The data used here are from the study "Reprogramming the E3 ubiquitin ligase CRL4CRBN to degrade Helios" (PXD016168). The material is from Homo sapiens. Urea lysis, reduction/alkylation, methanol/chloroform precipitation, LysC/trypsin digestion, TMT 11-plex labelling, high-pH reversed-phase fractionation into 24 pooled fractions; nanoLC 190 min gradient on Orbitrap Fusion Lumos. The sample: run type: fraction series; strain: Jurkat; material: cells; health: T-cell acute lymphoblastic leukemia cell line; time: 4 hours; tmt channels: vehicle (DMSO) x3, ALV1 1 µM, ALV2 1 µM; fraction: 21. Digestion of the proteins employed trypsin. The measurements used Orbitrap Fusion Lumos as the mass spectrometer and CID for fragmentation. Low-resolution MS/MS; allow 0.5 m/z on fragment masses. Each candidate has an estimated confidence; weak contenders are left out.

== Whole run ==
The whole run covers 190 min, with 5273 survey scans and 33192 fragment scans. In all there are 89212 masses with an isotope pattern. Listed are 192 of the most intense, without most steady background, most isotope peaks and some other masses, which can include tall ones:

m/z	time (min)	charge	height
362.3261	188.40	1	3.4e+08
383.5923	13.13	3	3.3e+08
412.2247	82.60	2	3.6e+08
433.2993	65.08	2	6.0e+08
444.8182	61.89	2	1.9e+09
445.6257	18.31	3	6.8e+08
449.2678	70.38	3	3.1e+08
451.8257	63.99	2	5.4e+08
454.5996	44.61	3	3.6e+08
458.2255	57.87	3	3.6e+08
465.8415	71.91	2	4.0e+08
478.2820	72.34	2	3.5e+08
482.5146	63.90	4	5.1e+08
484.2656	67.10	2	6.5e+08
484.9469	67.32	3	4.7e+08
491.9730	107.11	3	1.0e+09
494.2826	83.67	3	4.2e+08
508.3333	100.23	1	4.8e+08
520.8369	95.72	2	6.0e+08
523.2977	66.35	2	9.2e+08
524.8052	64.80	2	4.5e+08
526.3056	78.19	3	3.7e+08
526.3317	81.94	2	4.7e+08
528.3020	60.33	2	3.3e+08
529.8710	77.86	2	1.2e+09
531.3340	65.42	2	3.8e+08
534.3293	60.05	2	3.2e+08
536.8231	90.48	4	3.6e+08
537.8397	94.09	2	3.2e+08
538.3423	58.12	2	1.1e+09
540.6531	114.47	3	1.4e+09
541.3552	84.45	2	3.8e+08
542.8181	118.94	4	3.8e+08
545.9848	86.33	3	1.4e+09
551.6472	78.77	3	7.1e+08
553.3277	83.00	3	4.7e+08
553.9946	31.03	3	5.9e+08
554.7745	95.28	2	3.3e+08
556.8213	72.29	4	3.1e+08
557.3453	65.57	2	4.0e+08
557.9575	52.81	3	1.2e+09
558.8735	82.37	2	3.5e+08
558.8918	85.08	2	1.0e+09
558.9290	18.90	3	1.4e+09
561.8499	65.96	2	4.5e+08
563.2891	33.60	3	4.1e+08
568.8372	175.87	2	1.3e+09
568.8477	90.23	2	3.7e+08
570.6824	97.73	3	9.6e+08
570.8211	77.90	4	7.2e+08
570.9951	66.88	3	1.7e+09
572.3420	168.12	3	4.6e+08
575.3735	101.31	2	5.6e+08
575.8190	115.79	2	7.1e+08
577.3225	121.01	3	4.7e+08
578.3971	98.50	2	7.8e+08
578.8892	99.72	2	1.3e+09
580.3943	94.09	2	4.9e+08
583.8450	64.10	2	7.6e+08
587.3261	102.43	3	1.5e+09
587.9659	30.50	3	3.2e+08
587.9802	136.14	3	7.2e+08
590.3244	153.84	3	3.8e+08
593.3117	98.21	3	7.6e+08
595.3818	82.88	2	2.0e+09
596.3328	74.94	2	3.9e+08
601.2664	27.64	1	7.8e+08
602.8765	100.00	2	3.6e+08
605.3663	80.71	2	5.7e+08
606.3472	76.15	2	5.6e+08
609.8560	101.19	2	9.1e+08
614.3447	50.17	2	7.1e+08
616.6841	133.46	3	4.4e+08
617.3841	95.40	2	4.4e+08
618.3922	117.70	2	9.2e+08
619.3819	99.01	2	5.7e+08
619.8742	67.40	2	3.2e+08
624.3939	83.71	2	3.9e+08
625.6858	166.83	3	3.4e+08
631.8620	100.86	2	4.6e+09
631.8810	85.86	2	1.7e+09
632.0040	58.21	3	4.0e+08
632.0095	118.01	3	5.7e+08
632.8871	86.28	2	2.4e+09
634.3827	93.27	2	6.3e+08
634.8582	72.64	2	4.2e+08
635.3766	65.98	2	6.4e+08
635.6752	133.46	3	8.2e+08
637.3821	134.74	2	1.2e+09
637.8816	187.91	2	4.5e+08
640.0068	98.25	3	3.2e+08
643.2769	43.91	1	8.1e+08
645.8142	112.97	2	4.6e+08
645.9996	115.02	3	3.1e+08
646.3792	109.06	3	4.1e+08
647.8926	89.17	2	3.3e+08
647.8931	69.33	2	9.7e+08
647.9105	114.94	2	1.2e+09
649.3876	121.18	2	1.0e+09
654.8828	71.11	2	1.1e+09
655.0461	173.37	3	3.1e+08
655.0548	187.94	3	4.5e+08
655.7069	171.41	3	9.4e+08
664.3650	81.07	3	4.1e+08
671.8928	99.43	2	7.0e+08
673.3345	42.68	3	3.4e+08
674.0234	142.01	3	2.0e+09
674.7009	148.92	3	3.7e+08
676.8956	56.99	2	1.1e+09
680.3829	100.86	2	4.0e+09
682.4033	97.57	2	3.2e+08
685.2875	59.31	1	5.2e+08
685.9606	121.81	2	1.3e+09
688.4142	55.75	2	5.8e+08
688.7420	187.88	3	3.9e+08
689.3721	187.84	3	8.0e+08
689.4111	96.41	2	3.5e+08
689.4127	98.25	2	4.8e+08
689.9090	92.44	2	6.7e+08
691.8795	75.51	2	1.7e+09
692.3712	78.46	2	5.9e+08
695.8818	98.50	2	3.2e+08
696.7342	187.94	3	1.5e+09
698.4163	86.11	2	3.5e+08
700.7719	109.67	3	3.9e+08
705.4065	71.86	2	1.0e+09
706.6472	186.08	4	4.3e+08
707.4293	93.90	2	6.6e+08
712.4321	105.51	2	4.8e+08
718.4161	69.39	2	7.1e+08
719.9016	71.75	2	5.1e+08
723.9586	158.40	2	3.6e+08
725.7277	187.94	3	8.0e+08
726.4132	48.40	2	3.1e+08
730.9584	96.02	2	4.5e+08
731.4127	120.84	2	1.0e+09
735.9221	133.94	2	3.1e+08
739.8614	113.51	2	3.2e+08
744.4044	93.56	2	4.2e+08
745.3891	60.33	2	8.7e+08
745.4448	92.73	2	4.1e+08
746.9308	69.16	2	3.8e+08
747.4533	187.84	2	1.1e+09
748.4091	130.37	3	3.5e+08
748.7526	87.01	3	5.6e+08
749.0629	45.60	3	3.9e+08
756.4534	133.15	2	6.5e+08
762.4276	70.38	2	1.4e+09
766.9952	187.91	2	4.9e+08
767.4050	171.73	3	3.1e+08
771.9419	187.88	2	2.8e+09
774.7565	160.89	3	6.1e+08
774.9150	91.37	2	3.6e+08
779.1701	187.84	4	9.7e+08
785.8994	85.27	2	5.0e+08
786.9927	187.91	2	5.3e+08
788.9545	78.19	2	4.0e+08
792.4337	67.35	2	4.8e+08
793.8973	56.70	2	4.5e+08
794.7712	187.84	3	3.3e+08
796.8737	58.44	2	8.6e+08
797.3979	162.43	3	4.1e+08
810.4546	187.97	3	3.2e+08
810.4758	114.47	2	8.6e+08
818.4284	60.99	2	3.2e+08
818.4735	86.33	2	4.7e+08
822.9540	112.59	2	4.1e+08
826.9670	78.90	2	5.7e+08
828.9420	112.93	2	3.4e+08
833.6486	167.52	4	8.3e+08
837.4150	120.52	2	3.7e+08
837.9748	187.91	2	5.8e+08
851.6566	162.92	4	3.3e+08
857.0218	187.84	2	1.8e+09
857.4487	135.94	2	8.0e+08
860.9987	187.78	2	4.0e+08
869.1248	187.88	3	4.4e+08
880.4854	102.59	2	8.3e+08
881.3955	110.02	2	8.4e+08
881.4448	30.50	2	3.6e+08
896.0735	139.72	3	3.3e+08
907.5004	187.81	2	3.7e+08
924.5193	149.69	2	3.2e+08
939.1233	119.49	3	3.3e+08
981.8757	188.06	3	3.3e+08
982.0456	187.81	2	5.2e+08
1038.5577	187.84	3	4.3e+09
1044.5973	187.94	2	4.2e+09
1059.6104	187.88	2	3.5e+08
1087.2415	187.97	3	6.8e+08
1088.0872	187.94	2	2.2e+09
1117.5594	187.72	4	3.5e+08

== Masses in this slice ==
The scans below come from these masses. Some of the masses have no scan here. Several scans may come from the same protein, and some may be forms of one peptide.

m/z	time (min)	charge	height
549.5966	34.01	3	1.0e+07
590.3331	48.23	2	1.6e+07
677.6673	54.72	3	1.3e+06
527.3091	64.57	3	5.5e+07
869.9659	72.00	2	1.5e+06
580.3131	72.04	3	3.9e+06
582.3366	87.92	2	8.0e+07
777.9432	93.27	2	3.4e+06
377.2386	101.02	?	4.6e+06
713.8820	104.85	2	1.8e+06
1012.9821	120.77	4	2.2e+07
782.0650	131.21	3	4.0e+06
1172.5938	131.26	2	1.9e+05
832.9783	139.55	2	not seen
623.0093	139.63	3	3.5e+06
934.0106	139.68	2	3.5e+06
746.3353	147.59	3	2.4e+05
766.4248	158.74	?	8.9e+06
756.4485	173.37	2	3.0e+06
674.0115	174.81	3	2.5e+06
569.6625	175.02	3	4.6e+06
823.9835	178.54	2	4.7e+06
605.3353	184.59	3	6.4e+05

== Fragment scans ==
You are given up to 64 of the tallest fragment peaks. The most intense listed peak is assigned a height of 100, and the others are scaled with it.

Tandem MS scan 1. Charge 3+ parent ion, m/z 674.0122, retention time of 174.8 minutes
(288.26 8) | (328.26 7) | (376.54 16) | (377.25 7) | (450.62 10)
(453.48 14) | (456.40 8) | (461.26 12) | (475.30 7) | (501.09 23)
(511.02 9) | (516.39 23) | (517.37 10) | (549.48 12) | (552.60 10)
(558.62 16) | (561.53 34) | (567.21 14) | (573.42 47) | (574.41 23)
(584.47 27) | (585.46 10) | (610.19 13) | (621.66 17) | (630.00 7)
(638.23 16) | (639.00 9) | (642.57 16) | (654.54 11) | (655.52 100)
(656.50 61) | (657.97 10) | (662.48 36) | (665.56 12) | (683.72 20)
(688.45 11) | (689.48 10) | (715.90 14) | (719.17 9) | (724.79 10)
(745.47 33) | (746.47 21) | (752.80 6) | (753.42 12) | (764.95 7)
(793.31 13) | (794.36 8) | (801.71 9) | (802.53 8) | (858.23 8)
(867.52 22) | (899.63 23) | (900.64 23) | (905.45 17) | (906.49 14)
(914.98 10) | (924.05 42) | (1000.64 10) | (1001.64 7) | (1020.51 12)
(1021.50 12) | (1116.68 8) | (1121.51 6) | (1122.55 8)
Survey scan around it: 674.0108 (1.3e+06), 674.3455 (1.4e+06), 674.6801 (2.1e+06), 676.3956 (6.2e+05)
ID: [TMT6plex]-LLQAPFTDC[Carbamidomethyl]GDGPMLR
Reliability: 99%
From: Inositol 1,4,5-trisphosphate-gated calcium channel ITPR1 (ITPR1, Q14643)
Peak annotations: y_2+ (288.26), y_4+ (516.39), y_5+ (573.42), y_6+ (688.45), y_7+ (745.47), y_8+ (905.45), y_8++ (453.48), y_9+ (1020.51), y_9++ (511.02), y_10+ (1121.51), y_10++ (561.53), y_12++ (683.72), y_13++ (719.17), b_2+ (456.40), b_3+ (584.47), b_4+ (655.52), b_4++ (328.26), b_6+ (899.63), b_7+ (1000.64), b_8++ (558.62), b_13++ (801.71), b_8-H2O++ (549.48), b_10-H2O++ (657.97), y_4+ isotope (517.37), y_5+ isotope (574.41), b_3+ isotope (585.46), y_7+ isotope (746.47), b_7+ isotope (1001.64)

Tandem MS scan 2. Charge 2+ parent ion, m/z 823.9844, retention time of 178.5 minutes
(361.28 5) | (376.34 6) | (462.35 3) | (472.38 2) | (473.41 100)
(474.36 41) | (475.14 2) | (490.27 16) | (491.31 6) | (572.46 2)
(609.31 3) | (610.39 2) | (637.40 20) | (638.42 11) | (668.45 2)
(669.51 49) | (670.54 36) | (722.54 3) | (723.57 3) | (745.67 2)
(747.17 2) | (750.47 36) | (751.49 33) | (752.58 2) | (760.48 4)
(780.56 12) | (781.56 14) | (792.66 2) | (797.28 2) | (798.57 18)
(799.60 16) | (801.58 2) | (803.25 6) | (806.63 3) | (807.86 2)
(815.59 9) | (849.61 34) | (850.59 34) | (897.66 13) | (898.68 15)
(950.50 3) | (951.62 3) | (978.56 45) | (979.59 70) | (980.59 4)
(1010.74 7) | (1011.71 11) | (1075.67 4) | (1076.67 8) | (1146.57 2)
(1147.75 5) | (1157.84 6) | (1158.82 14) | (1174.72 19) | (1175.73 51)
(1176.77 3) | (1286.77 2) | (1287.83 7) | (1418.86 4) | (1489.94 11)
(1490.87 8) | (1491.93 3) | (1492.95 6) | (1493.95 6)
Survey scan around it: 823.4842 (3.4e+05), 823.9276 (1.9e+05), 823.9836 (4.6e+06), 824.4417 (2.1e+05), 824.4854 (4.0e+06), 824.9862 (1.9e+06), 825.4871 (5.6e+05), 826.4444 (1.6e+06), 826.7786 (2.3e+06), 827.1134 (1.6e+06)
ID: [TMT6plex]-MEFLVEPVPK[TMT6plex]
Reliability: 99%
From: Cytosolic endo-beta-N-acetylglucosaminidase (ENGASE, Q8NFI3)
Peak annotations: y_1+ (376.34), y_2+ (473.41), y_3+ (572.46), y_4+ (669.51), y_5+ (798.57), y_6+ (897.66), y_7+ (1010.74), y_8+ (1157.84), b_1+ (361.28), b_2+ (490.27), b_3+ (637.40), b_4+ (750.47), b_5+ (849.61), b_6+ (978.56), b_7+ (1075.67), b_8+ (1174.72), y_5-H2O+ (780.56), y_5-NH3+ (781.56), b_2-H2O+ (472.38), a_2+ (462.35), a_3+ (609.31), a_4+ (722.54), a_6+ (950.50), y_2+ isotope (474.36), b_2+ isotope (491.31)

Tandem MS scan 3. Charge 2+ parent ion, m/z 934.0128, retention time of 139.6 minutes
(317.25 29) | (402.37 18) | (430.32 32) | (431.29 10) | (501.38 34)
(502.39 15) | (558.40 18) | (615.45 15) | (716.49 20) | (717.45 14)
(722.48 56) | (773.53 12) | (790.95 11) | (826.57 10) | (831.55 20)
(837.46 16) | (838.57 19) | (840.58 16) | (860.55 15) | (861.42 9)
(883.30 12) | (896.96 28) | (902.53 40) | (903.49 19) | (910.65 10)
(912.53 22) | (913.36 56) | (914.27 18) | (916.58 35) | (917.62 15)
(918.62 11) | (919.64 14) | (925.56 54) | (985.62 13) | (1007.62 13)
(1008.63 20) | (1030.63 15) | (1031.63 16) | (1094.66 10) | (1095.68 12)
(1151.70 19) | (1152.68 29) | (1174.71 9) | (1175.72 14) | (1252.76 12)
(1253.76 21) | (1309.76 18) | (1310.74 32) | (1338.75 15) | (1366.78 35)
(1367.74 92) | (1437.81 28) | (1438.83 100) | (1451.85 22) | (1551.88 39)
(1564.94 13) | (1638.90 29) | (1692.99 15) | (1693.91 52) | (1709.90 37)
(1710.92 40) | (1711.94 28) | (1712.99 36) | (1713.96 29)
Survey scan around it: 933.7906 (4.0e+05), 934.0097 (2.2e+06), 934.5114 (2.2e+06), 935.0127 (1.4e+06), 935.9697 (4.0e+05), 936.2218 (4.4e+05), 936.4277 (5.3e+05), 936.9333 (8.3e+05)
ID: [TMT6plex]-SIAGGTGSGLGSYLLER
Reliability: 99%
From: Tubulin gamma-2 chain (TUBG2, Q9NRH3) (or a close relative)
Peak annotations: y_7+ (837.46), y_9+ (1007.62), y_10+ (1094.66), y_11+ (1151.70), y_12+ (1252.76), y_13+ (1309.76), y_14+ (1366.78), y_15+ (1437.81), b_1+ (317.25), b_2+ (430.32), b_3+ (501.38), b_4+ (558.40), b_5+ (615.45), b_6+ (716.49), b_7+ (773.53), b_8+ (860.55), b_10+ (1030.63), b_12+ (1174.71), b_16+ (1692.99), a_2+ (402.37), b_2+ isotope (431.29), b_3+ isotope (502.39), b_8+ isotope (861.42)

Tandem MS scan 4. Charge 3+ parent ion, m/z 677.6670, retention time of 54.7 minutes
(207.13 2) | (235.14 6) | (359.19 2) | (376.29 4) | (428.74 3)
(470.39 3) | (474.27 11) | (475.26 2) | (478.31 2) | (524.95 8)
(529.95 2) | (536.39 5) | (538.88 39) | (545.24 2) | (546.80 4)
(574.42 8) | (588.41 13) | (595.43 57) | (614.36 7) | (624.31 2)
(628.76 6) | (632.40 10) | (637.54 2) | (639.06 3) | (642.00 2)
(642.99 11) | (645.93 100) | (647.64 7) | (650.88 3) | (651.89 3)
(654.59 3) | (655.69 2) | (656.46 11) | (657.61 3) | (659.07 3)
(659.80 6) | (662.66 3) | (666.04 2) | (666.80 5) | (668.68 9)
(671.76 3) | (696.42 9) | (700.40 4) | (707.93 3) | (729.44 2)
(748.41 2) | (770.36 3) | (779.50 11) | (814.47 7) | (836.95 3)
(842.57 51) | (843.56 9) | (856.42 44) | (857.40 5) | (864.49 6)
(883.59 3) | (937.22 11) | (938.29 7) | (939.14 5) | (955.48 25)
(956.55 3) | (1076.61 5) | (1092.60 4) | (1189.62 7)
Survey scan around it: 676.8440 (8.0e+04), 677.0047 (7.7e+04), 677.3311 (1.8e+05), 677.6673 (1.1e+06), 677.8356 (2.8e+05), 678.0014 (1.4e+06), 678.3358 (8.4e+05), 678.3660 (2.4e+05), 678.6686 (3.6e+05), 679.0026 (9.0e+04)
ID: [TMT6plex]-EDASPLPHVC[Carbamidomethyl]C[Carbamidomethyl]C[Carbamidomethyl]K[TMT6plex]
Reliability: 99%
From: tRNA-splicing endonuclease subunit Sen2 (TSEN2, Q8NCE0)
Peak annotations: y_1+ (376.29), y_2+ (536.39), y_3+ (696.42), y_4+ (856.42), y_4++ (428.74), y_5+ (955.48), y_5++ (478.31), y_6+ (1092.60), y_6++ (546.80), y_7+ (1189.62), y_7++ (595.43), y_8++ (651.89), y_9++ (700.40), y_11++ (779.50), y_12++ (836.95), b_1+ (359.19), b_2+ (474.27), b_4+ (632.40), b_5+ (729.44), b_6+ (842.57), b_7++ (470.39), b_8+ (1076.61), b_8++ (538.88), b_9++ (588.41), b_10++ (668.68), b_11++ (748.41), y_8-H2O++ (642.99), b_4-H2O+ (614.36), b_2+ isotope (475.26), b_6+ isotope (843.56), y_4+ isotope (857.40), y_5+ isotope (956.55)

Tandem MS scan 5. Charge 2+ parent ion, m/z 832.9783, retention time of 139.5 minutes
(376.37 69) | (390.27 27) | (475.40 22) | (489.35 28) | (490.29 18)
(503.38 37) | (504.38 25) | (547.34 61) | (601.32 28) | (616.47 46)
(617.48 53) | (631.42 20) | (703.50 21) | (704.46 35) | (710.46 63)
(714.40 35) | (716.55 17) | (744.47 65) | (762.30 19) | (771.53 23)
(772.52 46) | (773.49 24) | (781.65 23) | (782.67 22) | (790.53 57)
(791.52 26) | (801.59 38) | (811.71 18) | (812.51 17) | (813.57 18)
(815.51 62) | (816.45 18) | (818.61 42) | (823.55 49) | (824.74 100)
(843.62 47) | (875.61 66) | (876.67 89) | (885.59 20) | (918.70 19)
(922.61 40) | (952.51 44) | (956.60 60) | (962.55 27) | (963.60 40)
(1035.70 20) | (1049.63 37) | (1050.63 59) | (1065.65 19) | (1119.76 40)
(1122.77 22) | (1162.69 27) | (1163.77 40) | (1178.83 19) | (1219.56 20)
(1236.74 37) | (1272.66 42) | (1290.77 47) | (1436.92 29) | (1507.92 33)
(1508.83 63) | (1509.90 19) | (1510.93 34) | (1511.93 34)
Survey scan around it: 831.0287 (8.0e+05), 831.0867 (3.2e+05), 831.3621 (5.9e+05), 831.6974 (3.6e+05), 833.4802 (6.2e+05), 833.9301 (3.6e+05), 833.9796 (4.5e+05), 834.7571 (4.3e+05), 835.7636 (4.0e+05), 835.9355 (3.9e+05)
ID: [TMT6plex]-C[Carbamidomethyl]LLSSPGTMLK[TMT6plex]
Reliability: 99%
From: Probable ATP-dependent RNA helicase DHX37 (DHX37, Q8IY37)
Peak annotations: y_1+ (376.37), y_2+ (489.35), y_6+ (875.61), y_7+ (962.55), y_8+ (1049.63), y_9+ (1162.69), b_1+ (390.27), b_2+ (503.38), b_3+ (616.47), b_4+ (703.50), b_5+ (790.53), b_5-H2O+ (772.52), a_2+ (475.40), b_5-H2O+ isotope (773.49), b_5+ isotope (791.52)

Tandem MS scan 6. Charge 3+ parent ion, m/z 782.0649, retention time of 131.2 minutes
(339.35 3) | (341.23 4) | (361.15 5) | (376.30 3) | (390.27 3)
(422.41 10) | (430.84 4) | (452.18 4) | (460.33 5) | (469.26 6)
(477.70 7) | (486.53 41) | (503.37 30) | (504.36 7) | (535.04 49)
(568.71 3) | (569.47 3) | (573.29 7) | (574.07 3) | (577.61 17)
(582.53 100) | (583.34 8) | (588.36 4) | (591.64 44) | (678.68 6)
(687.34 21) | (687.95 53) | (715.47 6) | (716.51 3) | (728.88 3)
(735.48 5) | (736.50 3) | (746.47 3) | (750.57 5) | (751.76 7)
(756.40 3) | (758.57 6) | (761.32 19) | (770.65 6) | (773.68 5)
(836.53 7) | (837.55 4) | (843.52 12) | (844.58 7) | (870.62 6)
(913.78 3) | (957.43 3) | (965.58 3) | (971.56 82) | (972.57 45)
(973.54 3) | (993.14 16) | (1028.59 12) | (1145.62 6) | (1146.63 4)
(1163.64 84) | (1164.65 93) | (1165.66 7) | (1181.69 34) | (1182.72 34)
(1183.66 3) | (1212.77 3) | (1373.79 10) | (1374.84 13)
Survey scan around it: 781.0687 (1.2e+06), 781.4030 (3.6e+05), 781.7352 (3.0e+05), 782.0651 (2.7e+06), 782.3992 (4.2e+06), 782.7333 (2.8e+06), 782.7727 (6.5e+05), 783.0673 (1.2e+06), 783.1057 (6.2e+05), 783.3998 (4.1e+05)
ID: [TMT6plex]-C[Carbamidomethyl]LPDQQPIPTETFQVADR
Reliability: 99%
From: Semaphorin-7A (SEMA7A, O75326)
Peak annotations: y_4+ (460.33), y_5+ (588.36), y_6+ (735.48), y_7+ (836.53), y_8+ (965.58), y_10+ (1163.64), y_10++ (582.53), y_12+ (1373.79), b_1+ (390.27), b_2+ (503.37), b_4+ (715.47), b_5+ (843.52), b_5++ (422.41), b_6+ (971.56), b_6++ (486.53), b_7++ (535.04), b_8+ (1181.69), y_10-H2O+ (1145.62), b_8-NH3+ (1164.65), y_12++ or a_4+ (687.34), b_2+ isotope (504.36), b_4+ isotope (716.51), y_7+ isotope (837.55), b_5+ isotope (844.58), b_6+ isotope (972.57), b_8-NH3+ isotope (1165.66)

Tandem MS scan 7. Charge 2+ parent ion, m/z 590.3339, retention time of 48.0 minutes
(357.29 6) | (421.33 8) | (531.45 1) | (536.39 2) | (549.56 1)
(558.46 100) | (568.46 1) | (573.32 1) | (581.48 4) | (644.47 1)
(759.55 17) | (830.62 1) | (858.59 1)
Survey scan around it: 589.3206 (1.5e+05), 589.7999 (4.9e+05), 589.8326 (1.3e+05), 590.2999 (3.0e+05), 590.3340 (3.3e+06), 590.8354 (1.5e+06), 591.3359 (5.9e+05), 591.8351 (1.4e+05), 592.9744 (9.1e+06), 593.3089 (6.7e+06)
ID: [TMT6plex]-TTVLDVM[Oxidation]R
Reliability: 99%
From: Tubulin gamma-2 chain (TUBG2, Q9NRH3) (or a close relative)
Peak annotations: y_3+ (421.33), b_3+ (531.45), b_4+ (644.47), b_5+ (759.55), b_6+ (858.59), parent-H2O++ (581.48)

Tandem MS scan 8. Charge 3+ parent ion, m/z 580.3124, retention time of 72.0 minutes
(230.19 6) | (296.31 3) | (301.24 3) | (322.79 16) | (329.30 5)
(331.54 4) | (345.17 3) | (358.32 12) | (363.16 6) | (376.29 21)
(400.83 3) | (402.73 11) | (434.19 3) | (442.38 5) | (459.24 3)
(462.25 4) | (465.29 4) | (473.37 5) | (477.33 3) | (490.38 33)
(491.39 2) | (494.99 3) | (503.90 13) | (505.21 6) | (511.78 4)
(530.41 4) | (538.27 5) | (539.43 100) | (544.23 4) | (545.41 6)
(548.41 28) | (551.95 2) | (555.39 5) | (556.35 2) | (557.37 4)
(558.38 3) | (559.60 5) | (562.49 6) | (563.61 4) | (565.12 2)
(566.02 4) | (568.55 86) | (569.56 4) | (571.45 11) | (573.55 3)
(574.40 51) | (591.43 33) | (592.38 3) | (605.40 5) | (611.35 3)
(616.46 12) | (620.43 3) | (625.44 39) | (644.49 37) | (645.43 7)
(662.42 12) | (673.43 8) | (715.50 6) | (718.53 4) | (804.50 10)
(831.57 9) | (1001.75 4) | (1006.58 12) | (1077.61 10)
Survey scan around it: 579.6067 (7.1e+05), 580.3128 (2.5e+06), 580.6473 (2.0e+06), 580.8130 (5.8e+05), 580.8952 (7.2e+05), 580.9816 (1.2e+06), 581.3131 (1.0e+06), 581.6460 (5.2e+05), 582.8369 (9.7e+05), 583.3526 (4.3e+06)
ID: [TMT6plex]-AMLVC[Carbamidomethyl]SDAATNK[TMT6plex]
Reliability: 99%
From: Semaphorin-7A (SEMA7A, O75326)
Peak annotations: y_1+ (376.29), y_2+ (490.38), y_3+ (591.43), y_4+ (662.42), y_8++ (548.41), b_1+ (301.24), b_3+ (545.41), b_4+ (644.49), b_5+ (804.50), b_5++ (402.73), b_7+ (1006.58), b_7++ (503.90), b_8+ (1077.61), b_8++ (539.43), b_10++ (625.44), y_1-H2O+ (358.32), y_2-NH3+ (473.37), y_5-H2O+ (715.50), y_6-NH3+ (831.57), b_11-H2O++ (673.43), b_4++ or y_4-H2O++ (322.79), a_4+ or b_10-H2O++ (616.46), y_2+ isotope (491.39), y_3+ isotope (592.38)

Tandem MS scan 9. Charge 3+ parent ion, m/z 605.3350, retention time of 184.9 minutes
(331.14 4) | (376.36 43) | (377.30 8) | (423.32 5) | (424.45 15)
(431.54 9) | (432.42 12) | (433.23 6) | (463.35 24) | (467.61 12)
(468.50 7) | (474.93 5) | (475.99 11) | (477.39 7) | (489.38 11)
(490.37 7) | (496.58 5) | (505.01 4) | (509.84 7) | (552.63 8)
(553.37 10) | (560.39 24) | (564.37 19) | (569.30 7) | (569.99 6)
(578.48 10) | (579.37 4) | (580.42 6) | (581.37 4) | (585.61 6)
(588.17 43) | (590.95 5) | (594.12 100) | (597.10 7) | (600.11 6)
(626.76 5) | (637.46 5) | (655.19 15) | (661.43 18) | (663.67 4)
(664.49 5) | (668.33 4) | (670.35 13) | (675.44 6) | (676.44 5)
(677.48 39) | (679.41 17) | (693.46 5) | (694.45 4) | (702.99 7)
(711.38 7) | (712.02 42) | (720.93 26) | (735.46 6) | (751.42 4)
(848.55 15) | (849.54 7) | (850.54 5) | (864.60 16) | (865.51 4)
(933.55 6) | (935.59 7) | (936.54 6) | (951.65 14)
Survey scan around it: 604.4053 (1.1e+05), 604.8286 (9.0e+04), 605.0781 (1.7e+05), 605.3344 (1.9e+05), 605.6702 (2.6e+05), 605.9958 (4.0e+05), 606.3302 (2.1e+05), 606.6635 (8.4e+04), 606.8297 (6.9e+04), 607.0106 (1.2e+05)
ID: none found

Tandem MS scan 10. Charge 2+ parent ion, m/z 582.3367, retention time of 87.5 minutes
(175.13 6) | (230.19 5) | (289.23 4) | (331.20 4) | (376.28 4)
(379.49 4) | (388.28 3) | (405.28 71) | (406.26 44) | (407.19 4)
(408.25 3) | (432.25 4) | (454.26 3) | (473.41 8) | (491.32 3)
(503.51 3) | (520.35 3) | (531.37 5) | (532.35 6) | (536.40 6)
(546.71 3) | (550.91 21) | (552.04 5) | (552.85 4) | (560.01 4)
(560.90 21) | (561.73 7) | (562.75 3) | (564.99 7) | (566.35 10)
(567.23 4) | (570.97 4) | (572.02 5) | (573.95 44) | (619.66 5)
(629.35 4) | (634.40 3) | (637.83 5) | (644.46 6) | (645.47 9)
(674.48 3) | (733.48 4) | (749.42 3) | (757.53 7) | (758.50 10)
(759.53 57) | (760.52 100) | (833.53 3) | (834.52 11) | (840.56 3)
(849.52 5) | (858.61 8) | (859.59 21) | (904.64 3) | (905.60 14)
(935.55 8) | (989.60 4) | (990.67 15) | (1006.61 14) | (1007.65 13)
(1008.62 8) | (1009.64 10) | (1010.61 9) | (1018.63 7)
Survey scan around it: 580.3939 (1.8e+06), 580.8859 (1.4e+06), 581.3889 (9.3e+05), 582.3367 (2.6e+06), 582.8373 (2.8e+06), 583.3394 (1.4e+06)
Relative to scan 7, this peptide measures about 15.99 Da lighter. Shared peaks include scan 7's b_3+, b_4+, b_5+ and b_6+. Moved by the same mass: scan 7's y_3+ to 405.28.
ID: [TMT6plex]-TTVLDVMR
Reliability: 99%
From: Tubulin gamma-2 chain (TUBG2, Q9NRH3) (or a close relative)
Peak annotations: y_1+ (175.13), y_3+ (405.28), y_4+ (520.35), y_7+ (833.53), b_1+ (331.20), b_2+ (432.25), b_3+ (531.37), b_4+ (644.46), b_5+ (759.53), b_6+ (858.61), b_7+ (989.60), y_2-NH3+ (289.23), y_3-NH3+ (388.28), b_6-H2O+ (840.56)

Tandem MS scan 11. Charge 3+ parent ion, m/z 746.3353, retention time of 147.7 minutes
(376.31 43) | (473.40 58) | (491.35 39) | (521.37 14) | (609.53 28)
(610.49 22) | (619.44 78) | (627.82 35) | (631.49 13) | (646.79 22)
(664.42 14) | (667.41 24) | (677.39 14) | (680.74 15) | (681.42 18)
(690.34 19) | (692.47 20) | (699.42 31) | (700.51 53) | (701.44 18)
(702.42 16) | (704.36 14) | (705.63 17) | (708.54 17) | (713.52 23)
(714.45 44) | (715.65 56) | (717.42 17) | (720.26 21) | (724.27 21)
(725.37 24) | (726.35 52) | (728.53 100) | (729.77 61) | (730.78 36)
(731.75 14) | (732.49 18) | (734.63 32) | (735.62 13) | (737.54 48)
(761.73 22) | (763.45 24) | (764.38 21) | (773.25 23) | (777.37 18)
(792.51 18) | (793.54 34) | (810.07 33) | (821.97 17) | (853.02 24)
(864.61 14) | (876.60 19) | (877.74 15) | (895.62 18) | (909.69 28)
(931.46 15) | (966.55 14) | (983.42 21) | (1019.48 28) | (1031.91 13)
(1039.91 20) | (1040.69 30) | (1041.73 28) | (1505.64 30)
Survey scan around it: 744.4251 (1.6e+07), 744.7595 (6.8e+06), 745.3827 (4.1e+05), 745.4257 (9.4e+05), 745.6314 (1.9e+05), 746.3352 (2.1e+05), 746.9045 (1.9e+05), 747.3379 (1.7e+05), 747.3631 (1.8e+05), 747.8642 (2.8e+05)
ID: GNEFFC[Carbamidomethyl]EVDEDYIQDK[TMT6plex]
Reliability: 99%
From: Casein kinase II subunit beta (CSNK2B, P67870)
Peak annotations: y_1+ (376.31), y_2+ (491.35), y_3+ (619.44), y_4+ (732.49), y_8++ (627.82), y_9++ (677.39), y_11++ (821.97), b_8+ (983.42), b_12+ (1505.64), b_13++ (810.07), b_15++ (931.46), y_5+ or y_12++ (895.62)

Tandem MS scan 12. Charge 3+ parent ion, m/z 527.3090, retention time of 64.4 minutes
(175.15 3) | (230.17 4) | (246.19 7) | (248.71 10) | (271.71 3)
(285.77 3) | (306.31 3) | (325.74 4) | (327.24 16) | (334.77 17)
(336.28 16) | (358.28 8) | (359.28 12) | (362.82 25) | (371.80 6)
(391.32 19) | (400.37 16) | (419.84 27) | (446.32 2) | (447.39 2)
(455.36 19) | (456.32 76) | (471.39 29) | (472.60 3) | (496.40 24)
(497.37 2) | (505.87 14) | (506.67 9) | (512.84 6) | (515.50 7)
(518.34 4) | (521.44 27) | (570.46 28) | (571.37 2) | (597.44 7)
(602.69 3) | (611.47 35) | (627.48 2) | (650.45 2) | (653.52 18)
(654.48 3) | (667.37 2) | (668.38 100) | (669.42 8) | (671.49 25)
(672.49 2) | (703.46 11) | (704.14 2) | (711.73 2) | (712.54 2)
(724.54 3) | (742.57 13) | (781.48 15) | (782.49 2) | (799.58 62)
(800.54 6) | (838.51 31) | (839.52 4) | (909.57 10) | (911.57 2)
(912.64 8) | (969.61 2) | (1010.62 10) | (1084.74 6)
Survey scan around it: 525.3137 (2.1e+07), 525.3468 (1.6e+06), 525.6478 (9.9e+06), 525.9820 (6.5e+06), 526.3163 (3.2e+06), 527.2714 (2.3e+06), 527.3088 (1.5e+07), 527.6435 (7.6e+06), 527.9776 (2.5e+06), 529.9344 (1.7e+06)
ID: [TMT6plex]-QIVTAGLGDHLAR
Reliability: 99%
From: Probable ATP-dependent RNA helicase DHX37 (DHX37, Q8IY37)
Peak annotations: y_1+ (175.15), y_2+ (246.19), y_3+ (359.28), y_4+ (496.40), y_4++ (248.71), y_5++ (306.31), y_6+ (668.38), y_6++ (334.77), y_7+ (781.48), y_8+ (838.51), y_8++ (419.84), y_9+ (909.57), y_9++ (455.36), y_10+ (1010.62), y_10++ (505.87), b_1+ (358.28), b_2+ (471.39), b_3+ (570.46), b_4+ (671.49), b_4++ (336.28), b_5+ (742.57), b_6+ (799.58), b_6++ (400.37), b_7+ (912.64), b_7++ (456.32), b_8+ (969.61), b_9+ (1084.74), b_12++ (703.46), y_6-H2O+ (650.45), y_6-H2O++ (325.74), y_9-H2O++ (446.32), b_4-H2O+ (653.52), b_5-H2O+ (724.54), y_7++ or b_6-H2O++ (391.32), y_5+ or b_10++ (611.47), parent-H2O+++ (521.44), y_4+ isotope (497.37), b_3+ isotope (571.37), y_6+ isotope (669.42), b_4+ isotope (672.49), b_6+ isotope (800.54), y_8+ isotope (839.52)

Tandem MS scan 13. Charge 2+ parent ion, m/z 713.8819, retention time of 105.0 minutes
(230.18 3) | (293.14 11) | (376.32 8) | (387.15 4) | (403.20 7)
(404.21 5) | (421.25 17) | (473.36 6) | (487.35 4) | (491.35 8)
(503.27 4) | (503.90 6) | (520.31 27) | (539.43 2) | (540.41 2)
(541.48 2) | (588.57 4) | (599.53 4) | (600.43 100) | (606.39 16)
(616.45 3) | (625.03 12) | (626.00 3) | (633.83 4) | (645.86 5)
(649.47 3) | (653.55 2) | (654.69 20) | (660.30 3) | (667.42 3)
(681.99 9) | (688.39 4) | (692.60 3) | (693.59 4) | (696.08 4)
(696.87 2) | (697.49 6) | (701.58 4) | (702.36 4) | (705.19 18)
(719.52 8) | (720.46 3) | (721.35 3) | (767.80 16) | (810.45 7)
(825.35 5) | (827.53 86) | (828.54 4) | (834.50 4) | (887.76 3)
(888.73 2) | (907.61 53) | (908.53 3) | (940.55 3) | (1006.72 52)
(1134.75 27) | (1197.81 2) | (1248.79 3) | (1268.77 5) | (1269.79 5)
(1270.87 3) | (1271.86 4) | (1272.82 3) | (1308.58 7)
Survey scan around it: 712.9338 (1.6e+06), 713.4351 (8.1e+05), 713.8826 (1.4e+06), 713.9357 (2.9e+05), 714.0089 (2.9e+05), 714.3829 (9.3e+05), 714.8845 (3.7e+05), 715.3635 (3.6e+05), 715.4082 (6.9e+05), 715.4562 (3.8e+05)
ID: [TMT6plex]-QELPPIVQNC[Carbamidomethyl]
Reliability: 99%
From: Glutathione S-transferase C-terminal domain-containing protein (GSTCD, Q8NEC7)
Peak annotations: y_2+ (293.14), y_3+ (421.25), y_4+ (520.31), y_7+ (827.53), y_8+ (940.55), b_2+ (487.35), b_3+ (600.43), b_4+ (697.49), b_6+ (907.61), b_7+ (1006.72), b_8+ (1134.75), b_9+ (1248.79), y_3-H2O+ (403.20), y_4-NH3+ (503.27), y_7-NH3+ (810.45), parent-H2O++ (705.19), y_7+ isotope (828.54), b_6+ isotope (908.53)

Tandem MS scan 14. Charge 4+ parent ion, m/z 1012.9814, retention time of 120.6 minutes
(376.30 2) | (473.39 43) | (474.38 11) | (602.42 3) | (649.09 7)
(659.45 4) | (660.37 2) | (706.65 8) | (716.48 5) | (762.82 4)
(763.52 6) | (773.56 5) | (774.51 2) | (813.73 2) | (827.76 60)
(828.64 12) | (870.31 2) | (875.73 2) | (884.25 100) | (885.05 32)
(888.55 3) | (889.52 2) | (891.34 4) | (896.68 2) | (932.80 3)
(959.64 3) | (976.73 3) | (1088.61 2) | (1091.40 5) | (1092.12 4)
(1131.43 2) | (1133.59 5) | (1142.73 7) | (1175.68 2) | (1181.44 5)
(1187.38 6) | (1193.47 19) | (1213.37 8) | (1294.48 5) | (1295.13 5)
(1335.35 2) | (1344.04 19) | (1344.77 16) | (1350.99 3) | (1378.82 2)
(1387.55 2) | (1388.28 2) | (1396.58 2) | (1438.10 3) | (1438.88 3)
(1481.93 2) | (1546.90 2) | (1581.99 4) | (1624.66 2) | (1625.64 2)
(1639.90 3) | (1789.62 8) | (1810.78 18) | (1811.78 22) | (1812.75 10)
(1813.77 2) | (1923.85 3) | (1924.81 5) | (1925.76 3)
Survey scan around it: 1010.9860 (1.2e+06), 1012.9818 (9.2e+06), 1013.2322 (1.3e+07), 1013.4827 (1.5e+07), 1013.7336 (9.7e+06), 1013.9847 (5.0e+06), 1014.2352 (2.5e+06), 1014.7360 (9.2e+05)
ID: [TMT6plex]-QEVESHEEVDLELPSTENEYVSTSEADGGGEPK[TMT6plex]
Reliability: 99%
From: WW domain-binding protein 4 (WBP4, O75554)
Peak annotations: y_1+ (376.30), y_2+ (473.39), y_3+ (602.42), y_4+ (659.45), y_5+ (716.48), y_6+ (773.56), y_7+ (888.55), y_8+ (959.64), y_9+ (1088.61), y_10+ (1175.68), y_14++ (813.73), b_9++ (649.09), b_10++ (706.65), b_11++ (762.82), b_12++ (827.76), b_13++ (884.25), b_14++ (932.80), b_17++ (1091.40), b_20++ (1294.48), b_21++ (1344.04), y_2+ isotope (474.38), y_4+ isotope (660.37), y_7+ isotope (889.52)

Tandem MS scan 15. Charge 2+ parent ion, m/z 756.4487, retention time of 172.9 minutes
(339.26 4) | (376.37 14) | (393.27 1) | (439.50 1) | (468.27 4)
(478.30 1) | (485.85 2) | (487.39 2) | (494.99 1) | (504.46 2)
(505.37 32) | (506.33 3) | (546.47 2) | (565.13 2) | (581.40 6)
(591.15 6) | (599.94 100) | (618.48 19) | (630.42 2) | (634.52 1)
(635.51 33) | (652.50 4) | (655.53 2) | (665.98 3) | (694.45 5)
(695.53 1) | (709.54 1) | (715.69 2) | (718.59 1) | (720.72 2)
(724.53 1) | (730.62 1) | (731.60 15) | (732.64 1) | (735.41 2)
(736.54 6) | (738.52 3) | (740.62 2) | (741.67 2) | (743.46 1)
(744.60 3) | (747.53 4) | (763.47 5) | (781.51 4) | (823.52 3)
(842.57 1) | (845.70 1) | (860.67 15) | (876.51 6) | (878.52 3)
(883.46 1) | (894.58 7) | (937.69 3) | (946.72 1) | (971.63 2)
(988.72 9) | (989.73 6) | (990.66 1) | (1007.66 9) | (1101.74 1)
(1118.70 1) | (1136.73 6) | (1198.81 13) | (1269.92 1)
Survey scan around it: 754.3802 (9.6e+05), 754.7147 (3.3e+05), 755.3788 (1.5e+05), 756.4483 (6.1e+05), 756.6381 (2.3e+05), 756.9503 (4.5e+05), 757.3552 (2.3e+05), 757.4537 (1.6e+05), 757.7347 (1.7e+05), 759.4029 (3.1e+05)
ID: ELAPLQELIEK[TMT6plex]
Reliability: 99%
From: MOB kinase activator 1A (MOB1A, Q9H8S9) (or a close relative)
Peak annotations: y_1+ (376.37), y_2+ (505.37), y_3+ (618.48), y_4+ (731.60), y_5+ (860.67), y_6+ (988.72), y_8+ (1198.81), y_8++ (599.94), y_9++ (635.51), b_6+ (652.50), b_7+ (781.51), b_8+ (894.58), b_9+ (1007.66), b_10+ (1136.73), b_7-H2O+ (763.47), b_8-H2O+ (876.51), parent-H2O++ (747.53), y_4+ isotope (732.64)

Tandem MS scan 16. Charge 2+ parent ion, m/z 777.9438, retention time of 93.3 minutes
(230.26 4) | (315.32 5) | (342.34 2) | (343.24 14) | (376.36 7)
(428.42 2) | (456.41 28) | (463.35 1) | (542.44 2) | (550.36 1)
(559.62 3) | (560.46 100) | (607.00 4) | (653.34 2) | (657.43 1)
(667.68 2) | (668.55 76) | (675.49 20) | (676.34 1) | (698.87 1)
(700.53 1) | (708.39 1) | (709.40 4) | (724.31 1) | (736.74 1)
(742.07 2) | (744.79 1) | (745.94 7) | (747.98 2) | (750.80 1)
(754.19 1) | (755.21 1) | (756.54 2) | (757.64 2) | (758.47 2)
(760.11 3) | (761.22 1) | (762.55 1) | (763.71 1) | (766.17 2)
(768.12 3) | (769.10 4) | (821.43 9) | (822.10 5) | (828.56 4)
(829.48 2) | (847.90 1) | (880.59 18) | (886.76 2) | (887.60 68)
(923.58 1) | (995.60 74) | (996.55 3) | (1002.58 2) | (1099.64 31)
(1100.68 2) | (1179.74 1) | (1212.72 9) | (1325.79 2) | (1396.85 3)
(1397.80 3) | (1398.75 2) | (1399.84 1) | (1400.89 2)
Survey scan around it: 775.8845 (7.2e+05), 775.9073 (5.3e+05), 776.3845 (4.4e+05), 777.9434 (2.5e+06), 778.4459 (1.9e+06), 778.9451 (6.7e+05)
ID: [TMT6plex]-ILPDPDDPSK[TMT6plex]
Reliability: 99%
From: Zinc finger protein 592 (ZNF592, Q92610)
Peak annotations: y_1+ (376.36), y_2+ (463.35), y_3+ (560.46), y_4+ (675.49), y_6+ (887.60), y_8+ (1099.64), y_9+ (1212.72), y_9++ (607.00), b_1+ (343.24), b_2+ (456.41), b_4+ (668.55), b_6+ (880.59), b_7+ (995.60), b_9+ (1179.74), a_1+ (315.32), a_2+ (428.42), parent-H2O++ (769.10), y_4+ isotope (676.34), b_7+ isotope (996.55), y_8+ isotope (1100.68)

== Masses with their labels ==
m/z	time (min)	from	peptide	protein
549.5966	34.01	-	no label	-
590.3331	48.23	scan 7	[TMT6plex]-TTVLDVM[Oxidation]R	TUBG2 (or a close relative)
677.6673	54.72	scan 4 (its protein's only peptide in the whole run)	[TMT6plex]-EDASPLPHVC[Carbamidomethyl]C[Carbamidomethyl]C[Carbamidomethyl]K[TMT6plex]	TSEN2 (rests on one peptide)
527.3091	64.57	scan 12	[TMT6plex]-QIVTAGLGDHLAR	DHX37
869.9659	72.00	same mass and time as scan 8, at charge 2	[TMT6plex]-AMLVC[Carbamidomethyl]SDAATNK[TMT6plex]	SEMA7A
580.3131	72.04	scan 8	[TMT6plex]-AMLVC[Carbamidomethyl]SDAATNK[TMT6plex]	SEMA7A
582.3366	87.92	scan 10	[TMT6plex]-TTVLDVMR	TUBG2 (or a close relative)
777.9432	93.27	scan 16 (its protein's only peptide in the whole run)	[TMT6plex]-ILPDPDDPSK[TMT6plex]	ZNF592 (rests on one peptide)
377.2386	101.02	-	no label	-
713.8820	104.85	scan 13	[TMT6plex]-QELPPIVQNC[Carbamidomethyl]	GSTCD
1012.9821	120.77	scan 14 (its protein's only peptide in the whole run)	[TMT6plex]-QEVESHEEVDLELPSTENEYVSTSEADGGGEPK[TMT6plex]	WBP4 (rests on one peptide)
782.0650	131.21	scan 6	[TMT6plex]-C[Carbamidomethyl]LPDQQPIPTETFQVADR	SEMA7A
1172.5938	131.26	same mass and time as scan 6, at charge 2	[TMT6plex]-C[Carbamidomethyl]LPDQQPIPTETFQVADR	SEMA7A
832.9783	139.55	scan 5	[TMT6plex]-C[Carbamidomethyl]LLSSPGTMLK[TMT6plex]	DHX37
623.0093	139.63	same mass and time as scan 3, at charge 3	[TMT6plex]-SIAGGTGSGLGSYLLER	TUBG2 (or a close relative)
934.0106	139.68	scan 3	[TMT6plex]-SIAGGTGSGLGSYLLER	TUBG2 (or a close relative)
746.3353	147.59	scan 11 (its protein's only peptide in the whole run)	GNEFFC[Carbamidomethyl]EVDEDYIQDK[TMT6plex]	CSNK2B (rests on one peptide)
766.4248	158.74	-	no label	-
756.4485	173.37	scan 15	ELAPLQELIEK[TMT6plex]	MOB1A (or a close relative)
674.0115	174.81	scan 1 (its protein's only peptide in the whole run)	[TMT6plex]-LLQAPFTDC[Carbamidomethyl]GDGPMLR	ITPR1 (rests on one peptide)
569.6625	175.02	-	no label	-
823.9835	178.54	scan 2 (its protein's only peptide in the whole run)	[TMT6plex]-MEFLVEPVPK[TMT6plex]	ENGASE (rests on one peptide)
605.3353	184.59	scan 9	no label	-

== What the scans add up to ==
- Scans 3, 7 and 10: 2 peptides of Tubulin gamma-2 chain (TUBG2, Q9NRH3). These scans cover residues 140-156 and 288-295 of its 451 residues. Each could also come from a close relative.
- Scans 5 and 12: 2 peptides of Probable ATP-dependent RNA helicase DHX37 (DHX37, Q8IY37). These scans cover residues 927-939 and 1083-1093 of its 1157 residues.
- Scans 6 and 8: 2 peptides of Semaphorin-7A (SEMA7A, O75326). These scans cover residues 287-298 and 366-383 of its 666 residues.